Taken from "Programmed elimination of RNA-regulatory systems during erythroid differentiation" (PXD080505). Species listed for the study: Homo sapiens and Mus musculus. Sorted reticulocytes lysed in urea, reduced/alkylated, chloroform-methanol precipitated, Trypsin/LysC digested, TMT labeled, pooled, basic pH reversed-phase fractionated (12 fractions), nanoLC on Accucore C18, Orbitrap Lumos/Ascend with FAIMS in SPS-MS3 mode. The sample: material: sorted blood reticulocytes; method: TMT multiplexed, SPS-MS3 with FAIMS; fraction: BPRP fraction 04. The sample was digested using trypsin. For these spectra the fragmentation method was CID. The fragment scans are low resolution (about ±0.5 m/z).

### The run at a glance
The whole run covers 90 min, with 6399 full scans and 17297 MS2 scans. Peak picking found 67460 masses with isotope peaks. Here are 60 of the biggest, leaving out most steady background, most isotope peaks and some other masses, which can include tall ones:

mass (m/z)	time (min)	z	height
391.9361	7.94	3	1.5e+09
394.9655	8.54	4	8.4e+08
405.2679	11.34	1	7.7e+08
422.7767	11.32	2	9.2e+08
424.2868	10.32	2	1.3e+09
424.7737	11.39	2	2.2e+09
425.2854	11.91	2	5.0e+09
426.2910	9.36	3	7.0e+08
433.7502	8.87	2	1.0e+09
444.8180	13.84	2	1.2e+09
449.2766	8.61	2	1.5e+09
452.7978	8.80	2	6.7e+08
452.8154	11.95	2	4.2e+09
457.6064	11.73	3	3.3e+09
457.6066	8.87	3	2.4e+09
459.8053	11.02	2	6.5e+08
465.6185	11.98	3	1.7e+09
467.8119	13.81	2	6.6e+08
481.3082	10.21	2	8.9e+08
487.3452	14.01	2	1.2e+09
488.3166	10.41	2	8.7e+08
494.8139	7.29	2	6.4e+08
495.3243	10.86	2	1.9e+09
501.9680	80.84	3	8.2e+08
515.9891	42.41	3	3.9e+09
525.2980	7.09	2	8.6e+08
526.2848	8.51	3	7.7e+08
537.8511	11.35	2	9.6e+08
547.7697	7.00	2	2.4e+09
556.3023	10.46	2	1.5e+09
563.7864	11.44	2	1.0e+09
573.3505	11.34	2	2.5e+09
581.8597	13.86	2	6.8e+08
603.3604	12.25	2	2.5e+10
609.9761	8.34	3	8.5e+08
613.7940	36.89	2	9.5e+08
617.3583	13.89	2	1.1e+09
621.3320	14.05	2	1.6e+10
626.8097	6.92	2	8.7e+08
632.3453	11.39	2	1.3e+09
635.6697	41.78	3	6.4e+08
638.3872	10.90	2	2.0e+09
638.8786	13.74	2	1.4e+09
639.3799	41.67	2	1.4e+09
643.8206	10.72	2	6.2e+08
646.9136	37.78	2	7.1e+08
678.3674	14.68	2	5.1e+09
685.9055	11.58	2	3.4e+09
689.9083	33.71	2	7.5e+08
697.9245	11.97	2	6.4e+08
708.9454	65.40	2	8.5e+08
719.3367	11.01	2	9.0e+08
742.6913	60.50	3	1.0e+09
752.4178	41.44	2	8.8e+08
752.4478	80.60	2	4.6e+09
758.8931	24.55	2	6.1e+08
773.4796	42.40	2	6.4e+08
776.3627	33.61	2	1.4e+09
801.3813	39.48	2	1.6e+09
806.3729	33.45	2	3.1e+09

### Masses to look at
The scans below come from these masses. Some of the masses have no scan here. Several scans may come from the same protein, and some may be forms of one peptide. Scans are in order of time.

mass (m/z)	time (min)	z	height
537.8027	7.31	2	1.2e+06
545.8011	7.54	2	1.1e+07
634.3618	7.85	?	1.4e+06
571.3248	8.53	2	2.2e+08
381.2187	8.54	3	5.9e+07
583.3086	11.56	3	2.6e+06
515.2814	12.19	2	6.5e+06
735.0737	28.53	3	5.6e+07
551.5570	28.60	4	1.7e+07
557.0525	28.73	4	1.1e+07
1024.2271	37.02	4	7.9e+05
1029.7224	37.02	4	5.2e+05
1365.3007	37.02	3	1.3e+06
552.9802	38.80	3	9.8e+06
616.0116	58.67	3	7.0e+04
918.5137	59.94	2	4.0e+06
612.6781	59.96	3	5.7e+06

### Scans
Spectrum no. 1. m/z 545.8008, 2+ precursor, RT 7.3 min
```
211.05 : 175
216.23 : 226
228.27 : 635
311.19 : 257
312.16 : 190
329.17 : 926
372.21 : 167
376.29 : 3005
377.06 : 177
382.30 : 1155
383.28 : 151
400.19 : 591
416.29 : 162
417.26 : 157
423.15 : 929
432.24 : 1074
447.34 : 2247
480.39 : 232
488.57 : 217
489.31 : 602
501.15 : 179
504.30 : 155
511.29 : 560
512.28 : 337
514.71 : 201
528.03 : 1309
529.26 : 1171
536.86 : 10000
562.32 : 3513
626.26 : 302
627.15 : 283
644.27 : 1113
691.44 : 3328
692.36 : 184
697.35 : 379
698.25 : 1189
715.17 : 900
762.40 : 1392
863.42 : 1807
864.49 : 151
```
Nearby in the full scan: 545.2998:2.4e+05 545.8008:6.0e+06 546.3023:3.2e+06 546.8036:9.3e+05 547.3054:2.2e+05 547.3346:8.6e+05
Annotated peaks:
376.29  y1 +K[TMT6plex]
447.34  y2 +A
562.32  y3 +D
691.44  y4 +E
762.40  y5 +A
863.42  y6 +T
432.24  y6++
489.31  y7++ +N
228.27  b2 +LN
329.17  b3 +T
400.19  b4 +A
529.26  b5 +E
644.27  b6 +D
715.17  b7 +A
480.39  y7-H2O++
211.05  b2-NH3
311.19  b3-H2O
511.29  b5-H2O
626.26  b6-H2O
697.35  b7-H2O
698.25  b7-NH3
536.86  precursor-H2O++
692.36  y4 isotope
864.49  y6 isotope
Potential peptides:
1. LNTAEDAK[TMT6plex] (almost certain, 99%)
From: Ran GTPase-activating protein 1 (Rangap1, P46061)

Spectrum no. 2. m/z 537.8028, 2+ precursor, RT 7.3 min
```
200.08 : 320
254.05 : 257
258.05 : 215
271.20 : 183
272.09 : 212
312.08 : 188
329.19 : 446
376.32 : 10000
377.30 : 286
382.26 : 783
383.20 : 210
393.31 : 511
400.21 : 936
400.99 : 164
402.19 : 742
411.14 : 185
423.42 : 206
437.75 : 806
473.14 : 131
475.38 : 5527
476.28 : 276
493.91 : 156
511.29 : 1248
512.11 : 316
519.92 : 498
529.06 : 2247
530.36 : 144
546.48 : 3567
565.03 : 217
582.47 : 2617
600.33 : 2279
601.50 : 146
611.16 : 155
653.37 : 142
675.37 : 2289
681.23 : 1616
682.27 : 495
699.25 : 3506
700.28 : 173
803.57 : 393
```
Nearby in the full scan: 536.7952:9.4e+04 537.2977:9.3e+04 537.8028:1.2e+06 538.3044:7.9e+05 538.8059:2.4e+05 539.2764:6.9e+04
Annotated peaks:
376.32  y1 +K[TMT6plex]
475.38  y2 +V
546.48  y3 +A
675.37  y4 +E
803.57  y5 +Q
402.19  y5++
437.75  y6++ +A
272.09  b3 +EAA
400.21  b4 +Q
600.33  b6 +EA
699.25  b7 +V
254.05  b3-H2O
382.26  b4-H2O
511.29  b5-H2O
582.47  b6-H2O
681.23  b7-H2O
529.06  precursor-H2O++
377.30  y1 isotope
476.28  y2 isotope
601.50  b6 isotope
700.28  b7 isotope
Potential peptides:
1. EAAQEAVK[TMT6plex] (almost certain, 99%)
From: Heterogeneous nuclear ribonucleoprotein Q (Syncrip, Q7TMK9) (or a close relative)

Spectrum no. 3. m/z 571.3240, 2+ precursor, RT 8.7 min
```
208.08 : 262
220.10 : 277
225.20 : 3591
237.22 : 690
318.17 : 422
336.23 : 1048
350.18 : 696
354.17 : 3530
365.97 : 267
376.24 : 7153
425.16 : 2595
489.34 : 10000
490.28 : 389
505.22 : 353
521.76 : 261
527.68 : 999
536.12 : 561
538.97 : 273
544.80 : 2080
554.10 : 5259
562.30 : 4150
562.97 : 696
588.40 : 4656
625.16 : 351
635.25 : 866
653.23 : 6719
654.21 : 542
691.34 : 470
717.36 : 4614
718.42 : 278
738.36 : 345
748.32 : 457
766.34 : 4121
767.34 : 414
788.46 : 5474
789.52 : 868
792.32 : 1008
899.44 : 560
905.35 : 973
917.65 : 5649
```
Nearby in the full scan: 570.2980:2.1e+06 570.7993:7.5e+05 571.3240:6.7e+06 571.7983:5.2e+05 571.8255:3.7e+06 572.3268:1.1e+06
Annotated peaks:
376.24  y1 +K[TMT6plex]
489.34  y2 +L
588.40  y3 +V
717.36  y4 +E
788.46  y5 +A
917.65  y6 +E
527.68  y7++ +H
225.20  b2 +SH
354.17  b3 +E
425.16  b4 +A
554.10  b5 +E
653.23  b6 +V
766.34  b7 +L
350.18  y4-H2O++
899.44  y6-H2O
208.08  b2-NH3
336.23  b3-H2O
536.12  b5-H2O
635.25  b6-H2O
748.32  b7-H2O
738.36  a7
562.30  precursor-H2O++
490.28  y2 isotope
654.21  b6 isotope
718.42  y4 isotope
767.34  b7 isotope
789.52  y5 isotope
Potential peptides:
1. SHEAEVLK[TMT6plex] (almost certain, 99%)
From: Stathmin (Stmn1, P54227)

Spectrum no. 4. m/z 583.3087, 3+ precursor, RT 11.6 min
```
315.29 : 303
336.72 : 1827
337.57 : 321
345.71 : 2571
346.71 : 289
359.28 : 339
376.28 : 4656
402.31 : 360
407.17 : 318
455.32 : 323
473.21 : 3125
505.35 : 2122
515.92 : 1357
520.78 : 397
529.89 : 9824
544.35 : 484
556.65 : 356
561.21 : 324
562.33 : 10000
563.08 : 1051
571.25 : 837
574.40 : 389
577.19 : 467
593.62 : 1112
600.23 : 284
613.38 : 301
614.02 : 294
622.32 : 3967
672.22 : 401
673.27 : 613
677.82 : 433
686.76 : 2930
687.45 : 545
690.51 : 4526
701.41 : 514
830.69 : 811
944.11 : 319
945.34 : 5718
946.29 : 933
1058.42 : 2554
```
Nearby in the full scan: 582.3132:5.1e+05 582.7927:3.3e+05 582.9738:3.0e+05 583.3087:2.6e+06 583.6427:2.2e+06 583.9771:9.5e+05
Annotated peaks:
376.28  y1 +K[TMT6plex]
505.35  y2 +E
562.33  y3 +G
690.51  y4 +Q
345.71  y4++
402.31  y5++ +I
600.23  b4
701.41  b5 +T
945.34  b7 +ED
473.21  b7++
1058.42  b8 +I
529.89  b8++
593.62  b9++ +Q
622.32  b10++ +G
544.35  y3-H2O
520.78  b8-H2O++
613.38  b10-H2O++
677.82  b11-H2O++
686.76  b11++ or y11-H2O++
946.29  b7 isotope
Potential peptides:
1. [TMT6plex]-EGPSTEDIQGEK[TMT6plex] (almost certain, 99%)
From: DENN domain containing 4A (Dennd4a, E9Q8V6)

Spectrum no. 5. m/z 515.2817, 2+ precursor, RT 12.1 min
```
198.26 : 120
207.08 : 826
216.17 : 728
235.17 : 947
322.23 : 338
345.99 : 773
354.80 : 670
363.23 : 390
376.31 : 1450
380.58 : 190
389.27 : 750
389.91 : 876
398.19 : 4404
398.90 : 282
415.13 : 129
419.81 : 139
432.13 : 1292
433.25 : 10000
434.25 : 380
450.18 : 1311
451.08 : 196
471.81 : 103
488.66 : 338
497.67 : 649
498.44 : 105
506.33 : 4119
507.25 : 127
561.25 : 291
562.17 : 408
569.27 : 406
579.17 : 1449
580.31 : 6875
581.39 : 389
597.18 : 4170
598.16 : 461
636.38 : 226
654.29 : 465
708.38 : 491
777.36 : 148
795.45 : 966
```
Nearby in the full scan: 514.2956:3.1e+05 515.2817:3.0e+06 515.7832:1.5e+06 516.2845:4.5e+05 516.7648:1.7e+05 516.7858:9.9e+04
Annotated peaks:
376.31  y1 +K[TMT6plex]
433.25  y2 +G
580.31  y3 +F
708.38  y4 +Q
354.80  y4++
795.45  y5 +S
398.19  y5++
235.17  b2 +SF
322.23  b3 +S
450.18  b4 +Q
597.18  b5 +F
654.29  b6 +G
432.13  b4-H2O
579.17  b5-H2O
636.38  b6-H2O
207.08  a2
569.27  a5
506.33  precursor-H2O++
434.25  y2 isotope
451.08  b4 isotope
581.39  y3 isotope
598.16  b5 isotope
Potential peptides:
1. SFSQFGK[TMT6plex] (almost certain, 99%)
From: Heterogeneous nuclear ribonucleoprotein Q (Syncrip, Q7TMK9)

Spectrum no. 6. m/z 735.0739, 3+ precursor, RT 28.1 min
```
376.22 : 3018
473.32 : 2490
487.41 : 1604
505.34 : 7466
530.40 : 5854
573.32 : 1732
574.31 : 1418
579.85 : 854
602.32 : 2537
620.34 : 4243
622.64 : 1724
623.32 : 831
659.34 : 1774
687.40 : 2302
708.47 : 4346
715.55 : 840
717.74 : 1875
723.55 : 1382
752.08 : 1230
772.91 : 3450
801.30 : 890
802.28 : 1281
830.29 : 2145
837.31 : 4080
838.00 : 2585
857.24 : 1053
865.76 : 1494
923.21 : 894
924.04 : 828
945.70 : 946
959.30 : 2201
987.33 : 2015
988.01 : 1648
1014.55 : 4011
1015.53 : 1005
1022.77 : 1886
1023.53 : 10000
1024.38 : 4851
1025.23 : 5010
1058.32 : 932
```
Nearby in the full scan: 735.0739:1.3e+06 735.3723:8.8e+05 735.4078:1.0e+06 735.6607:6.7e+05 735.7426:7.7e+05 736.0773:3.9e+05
Annotated peaks:
376.22  y1 +K[TMT6plex]
530.40  y3 +GP
659.34  y4 +E
573.32  y6++ +K[TMT6plex]E
623.32  y7++ +V
687.40  y8++ +E
752.08  y9++ +E
801.30  y10++ +V
923.21  y12++ +NE
602.32  b3 +[TMT6plex]-ENE
830.29  b5 +VE
959.30  b6 +E
1058.32  b7 +V
708.47  b8++ +K[TMT6plex]
772.91  b9++ +E
837.31  b10++ +E
473.32  y2 or b2
865.76  y11++ or b11++
Potential peptides:
1. [TMT6plex]-ENEVEEVK[TMT6plex]EEGPK[TMT6plex] (almost certain, 99%)
From: SERPINE1 mRNA-binding protein 1 (Serbp1, Q9CY58)

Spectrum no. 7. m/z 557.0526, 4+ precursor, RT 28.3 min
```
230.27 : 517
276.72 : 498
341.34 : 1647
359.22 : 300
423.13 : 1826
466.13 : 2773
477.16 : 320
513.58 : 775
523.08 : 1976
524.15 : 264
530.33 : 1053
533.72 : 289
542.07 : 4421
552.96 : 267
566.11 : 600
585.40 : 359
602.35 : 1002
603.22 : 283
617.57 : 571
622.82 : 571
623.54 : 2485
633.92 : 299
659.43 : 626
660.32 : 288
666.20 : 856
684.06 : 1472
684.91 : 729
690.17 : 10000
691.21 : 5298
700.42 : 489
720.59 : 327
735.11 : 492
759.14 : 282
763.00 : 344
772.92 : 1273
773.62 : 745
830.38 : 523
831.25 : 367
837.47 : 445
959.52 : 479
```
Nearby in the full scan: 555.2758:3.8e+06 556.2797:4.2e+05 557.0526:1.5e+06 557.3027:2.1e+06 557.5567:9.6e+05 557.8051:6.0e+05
Relative to scan 6, this peptide measures about 21.98 Da heavier. Recurring here: scan 6's b3, b5, b6, b9++ and y3. Shifted by that mass, divided by the ion's charge: scan 6's y7++ to 633.92, y9++ to 763.00.
Annotated peaks:
530.33  y3 +GPK[TMT6plex]
341.34  y4++ +E[Cation:Na]
633.92  y7++ +VK[TMT6plex]E
423.13  y7+++
466.13  y8+++ +E
763.00  y9++ +E
542.07  y10+++ +V
602.35  b3 +[TMT6plex]-ENE
830.38  b5 +VE
959.52  b6 +E
772.92  b9++ +VK[TMT6plex]E
603.22  b3 isotope
Potential peptides:
1. [TMT6plex]-ENEVEEVK[TMT6plex]EEGPK[TMT6plex] with a sodium ion in place of a proton (+21.982 Da) (unlocalised) (highly likely, 90%)
From: SERPINE1 mRNA-binding protein 1 (Serbp1, Q9CY58)

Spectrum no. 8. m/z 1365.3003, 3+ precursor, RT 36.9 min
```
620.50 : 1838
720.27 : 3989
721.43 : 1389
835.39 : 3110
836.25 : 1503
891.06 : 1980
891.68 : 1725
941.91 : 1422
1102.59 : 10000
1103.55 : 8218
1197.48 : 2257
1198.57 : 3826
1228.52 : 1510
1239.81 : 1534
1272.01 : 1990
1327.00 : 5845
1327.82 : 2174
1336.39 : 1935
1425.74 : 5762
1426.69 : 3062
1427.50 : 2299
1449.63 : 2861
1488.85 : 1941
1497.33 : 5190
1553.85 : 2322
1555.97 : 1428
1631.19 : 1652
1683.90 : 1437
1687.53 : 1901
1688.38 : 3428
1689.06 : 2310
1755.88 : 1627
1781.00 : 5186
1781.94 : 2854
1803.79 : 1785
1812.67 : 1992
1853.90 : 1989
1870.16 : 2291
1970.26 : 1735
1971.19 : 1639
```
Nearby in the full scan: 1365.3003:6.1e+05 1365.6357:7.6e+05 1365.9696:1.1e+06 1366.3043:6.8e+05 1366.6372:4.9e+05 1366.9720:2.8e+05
Annotated peaks:
720.27  y4
1102.59  y8
1239.81  y9 +H
620.50  y9++
1683.90  y13
1781.00  y14 +P
891.06  y14++
941.91  y15++ +T
1449.63  y24++
1812.67  y30++
1197.48  b8
1425.74  b10 +LD
1553.85  b11 +Q
1853.90  b14 +SNV
835.39  y5 or b5
1687.53  y28++ or b28++
1103.55  y8 isotope
1426.69  b10 isotope
1781.94  y14 isotope
Potential peptides:
1. [TMT6plex]-QISYNC[Carbamidomethyl]SDLDQSNVTEETPEGEEHPVADTENK[TMT6plex] (highly likely, 90%)
From: SERPINE1 mRNA-binding protein 1 (Serbp1, Q9CY58)

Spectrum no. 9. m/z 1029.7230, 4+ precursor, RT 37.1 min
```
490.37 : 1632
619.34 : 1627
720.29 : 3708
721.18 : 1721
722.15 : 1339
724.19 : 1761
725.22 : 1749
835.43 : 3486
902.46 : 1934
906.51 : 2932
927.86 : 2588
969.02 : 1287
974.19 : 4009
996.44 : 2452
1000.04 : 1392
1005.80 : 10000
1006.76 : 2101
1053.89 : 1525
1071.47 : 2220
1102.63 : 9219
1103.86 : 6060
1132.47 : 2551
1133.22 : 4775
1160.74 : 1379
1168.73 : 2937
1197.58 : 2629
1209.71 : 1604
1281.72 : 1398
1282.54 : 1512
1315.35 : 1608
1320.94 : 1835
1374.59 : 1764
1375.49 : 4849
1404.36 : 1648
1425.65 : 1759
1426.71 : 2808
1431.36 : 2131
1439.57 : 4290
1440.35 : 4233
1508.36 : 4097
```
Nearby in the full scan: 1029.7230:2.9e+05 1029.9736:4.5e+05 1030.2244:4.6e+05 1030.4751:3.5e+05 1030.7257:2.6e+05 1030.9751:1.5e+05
Annotated peaks:
490.37  y2 +NK[TMT6plex]
619.34  y3 +E
720.29  y4 +T
835.43  y5 +D
906.51  y6 +A
1102.63  y8 +PV
974.19  y24+++
1197.58  b8
1425.65  b10 +LD
1053.89  b16++
1168.73  b18++ +ET
1281.72  b20++ +PE
1374.59  b22++ +GE
1439.57  b23++ +E
1005.80  y16++ or y7
1132.47  y18++ or y28+++
721.18  y4 isotope
Potential peptides:
1. [TMT6plex]-QISYNC[Carbamidomethyl]SDLDQSNVTEETPEGEEHPVADTENK[TMT6plex] plus a sodium ion in place of a proton (+21.982 Da), site not determined (about even, 40%)
From: SERPINE1 mRNA-binding protein 1 (Serbp1, Q9CY58), if the peptide is right

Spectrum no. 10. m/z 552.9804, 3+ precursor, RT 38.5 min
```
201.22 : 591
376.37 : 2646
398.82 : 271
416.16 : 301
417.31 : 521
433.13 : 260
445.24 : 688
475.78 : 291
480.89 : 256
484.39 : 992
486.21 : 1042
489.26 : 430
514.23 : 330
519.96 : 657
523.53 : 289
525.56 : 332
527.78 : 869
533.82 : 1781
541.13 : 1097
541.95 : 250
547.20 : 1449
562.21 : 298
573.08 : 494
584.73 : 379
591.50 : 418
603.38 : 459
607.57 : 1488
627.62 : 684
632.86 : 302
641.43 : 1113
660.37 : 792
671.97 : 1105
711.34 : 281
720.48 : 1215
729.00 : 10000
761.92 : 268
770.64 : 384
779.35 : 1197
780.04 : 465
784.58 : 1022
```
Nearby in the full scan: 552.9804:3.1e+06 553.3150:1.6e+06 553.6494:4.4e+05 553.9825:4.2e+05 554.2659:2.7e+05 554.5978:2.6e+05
Annotated peaks:
376.37  y1 +K[TMT6plex]
603.38  y3 +NL
484.39  y6++ +HIN
533.82  y7++ +V
607.57  y8++ +F
671.97  y9++ +E
729.00  y10++ +N
779.35  y11++ +T
201.22  b2 +VT
591.50  b5 +NEF
527.78  b9++
641.43  b11++ +NL
547.20  precursor-H2O+++
Potential peptides:
1. VTNEFVHINNLK[TMT6plex] (almost certain, 99%)
From: Serine/threonine-protein phosphatase 6 catalytic subunit (Ppp6c, Q9CQR6)

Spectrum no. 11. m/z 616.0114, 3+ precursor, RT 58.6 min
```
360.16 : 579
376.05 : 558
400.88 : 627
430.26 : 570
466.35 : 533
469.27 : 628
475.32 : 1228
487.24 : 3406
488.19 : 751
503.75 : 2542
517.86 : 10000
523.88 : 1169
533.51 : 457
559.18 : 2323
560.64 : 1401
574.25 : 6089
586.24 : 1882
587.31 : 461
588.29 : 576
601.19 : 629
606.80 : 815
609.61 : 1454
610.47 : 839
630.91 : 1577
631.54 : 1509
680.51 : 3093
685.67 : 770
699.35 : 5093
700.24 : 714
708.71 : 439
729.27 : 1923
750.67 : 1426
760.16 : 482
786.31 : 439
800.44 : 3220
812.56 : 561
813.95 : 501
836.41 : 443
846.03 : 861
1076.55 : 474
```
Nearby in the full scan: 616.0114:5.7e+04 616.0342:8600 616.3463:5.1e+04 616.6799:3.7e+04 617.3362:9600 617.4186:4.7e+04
Annotated peaks:
430.26  y4
487.24  y5 +G
586.24  y6 +V
699.35  y7 +I
812.56  y8 +I
475.32  y9++ +H
523.88  y10++ +P
559.18  y11++ +A
729.27  b4
800.44  b5 +A
517.86  b7++ +PH
574.25  b8++ +I
630.91  b9++ +I
680.51  b10++ +V
836.41  b14++
469.27  y5-H2O
466.35  y9-H2O++
601.19  b3-NH3
750.67  b12-H2O++ or b12-NH3++
488.19  y5 isotope
587.31  y6 isotope
700.24  y7 isotope
Potential peptides:
1. [TMT6plex]-LQM[Oxidation]E[Dehydrated]APHIIVGTPGR (highly likely, 85%)
From: Eukaryotic initiation factor 4A-I (Eif4a1, P60843)

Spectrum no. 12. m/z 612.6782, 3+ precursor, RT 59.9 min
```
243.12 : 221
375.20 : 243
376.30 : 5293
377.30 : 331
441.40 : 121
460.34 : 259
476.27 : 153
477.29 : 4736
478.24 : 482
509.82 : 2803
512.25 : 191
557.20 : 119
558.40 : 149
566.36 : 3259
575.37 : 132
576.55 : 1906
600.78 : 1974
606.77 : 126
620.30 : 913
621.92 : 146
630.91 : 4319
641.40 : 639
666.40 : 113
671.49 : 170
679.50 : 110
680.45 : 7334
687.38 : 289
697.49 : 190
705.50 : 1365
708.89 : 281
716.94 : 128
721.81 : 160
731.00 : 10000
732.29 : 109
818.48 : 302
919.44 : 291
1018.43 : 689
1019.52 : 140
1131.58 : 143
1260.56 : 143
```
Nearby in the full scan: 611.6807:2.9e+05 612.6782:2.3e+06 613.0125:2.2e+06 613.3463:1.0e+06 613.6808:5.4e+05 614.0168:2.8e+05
Annotated peaks:
376.30  y1 +K[TMT6plex]
477.29  y2 +T
576.55  y3 +V
705.50  y4 +E
818.48  y5 +L
620.30  b4
919.44  b7 +PSD
1018.43  b8 +V
509.82  b8++
1131.58  b9 +L
566.36  b9++
630.91  b10++ +E
680.45  b11++ +V
731.00  b12++ +T
687.38  y4-H2O
600.78  y9-NH3++
377.30  y1 isotope
478.24  y2 isotope
1019.52  b8 isotope
Potential peptides:
1. [TMT6plex]-SATMPSDVLEVTK[TMT6plex] (almost certain, 99%)
From: Eukaryotic initiation factor 4A-I (Eif4a1, P60843)

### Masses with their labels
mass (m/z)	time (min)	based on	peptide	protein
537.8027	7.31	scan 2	EAAQEAVK[TMT6plex]	Syncrip (or a close relative)
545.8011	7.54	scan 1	LNTAEDAK[TMT6plex]	Rangap1
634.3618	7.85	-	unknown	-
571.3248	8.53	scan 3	SHEAEVLK[TMT6plex]	Stmn1
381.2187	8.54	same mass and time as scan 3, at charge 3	SHEAEVLK[TMT6plex]	Stmn1
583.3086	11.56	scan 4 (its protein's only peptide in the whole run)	[TMT6plex]-EGPSTEDIQGEK[TMT6plex]	Dennd4a (rests on one peptide)
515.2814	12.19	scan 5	SFSQFGK[TMT6plex]	Syncrip
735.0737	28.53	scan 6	[TMT6plex]-ENEVEEVK[TMT6plex]EEGPK[TMT6plex]	Serbp1
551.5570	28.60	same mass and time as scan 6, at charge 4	[TMT6plex]-ENEVEEVK[TMT6plex]EEGPK[TMT6plex]	Serbp1
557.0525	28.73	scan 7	[TMT6plex]-ENEVEEVK[TMT6plex]EEGPK[TMT6plex] with a sodium ion in place of a proton (+21.982 Da) (unlocalised)	Serbp1
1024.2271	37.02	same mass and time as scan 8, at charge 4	[TMT6plex]-QISYNC[Carbamidomethyl]SDLDQSNVTEETPEGEEHPVADTENK[TMT6plex]	Serbp1
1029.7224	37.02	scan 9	[TMT6plex]-QISYNC[Carbamidomethyl]SDLDQSNVTEETPEGEEHPVADTENK[TMT6plex] with a sodium ion in place of a proton (+21.982 Da) (unlocalised) (only a guess)	Serbp1, if the peptide is right
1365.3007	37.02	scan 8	[TMT6plex]-QISYNC[Carbamidomethyl]SDLDQSNVTEETPEGEEHPVADTENK[TMT6plex]	Serbp1
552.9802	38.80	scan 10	VTNEFVHINNLK[TMT6plex]	Ppp6c
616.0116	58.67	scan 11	[TMT6plex]-LQM[Oxidation]E[Dehydrated]APHIIVGTPGR	Eif4a1
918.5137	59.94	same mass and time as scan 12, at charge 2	[TMT6plex]-SATMPSDVLEVTK[TMT6plex]	Eif4a1
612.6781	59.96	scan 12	[TMT6plex]-SATMPSDVLEVTK[TMT6plex]	Eif4a1

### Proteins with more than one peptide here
- Scans 2 and 5: 2 peptides of Heterogeneous nuclear ribonucleoprotein Q (Syncrip, Q7TMK9). These scans cover residues 214-221 and 357-363 of its 623 residues. 1 of the peptides could also come from a close relative.
- Scans 6, 7 and 8: 2 peptides of SERPINE1 mRNA-binding protein 1 (Serbp1, Q9CY58). These scans cover residues 241-285 of its 407 residues. Scan 9 may belong here too.
- Scans 11 and 12: 2 peptides of Eukaryotic initiation factor 4A-I (Eif4a1, P60843). These scans cover residues 147-161 and 213-225 of its 406 residues.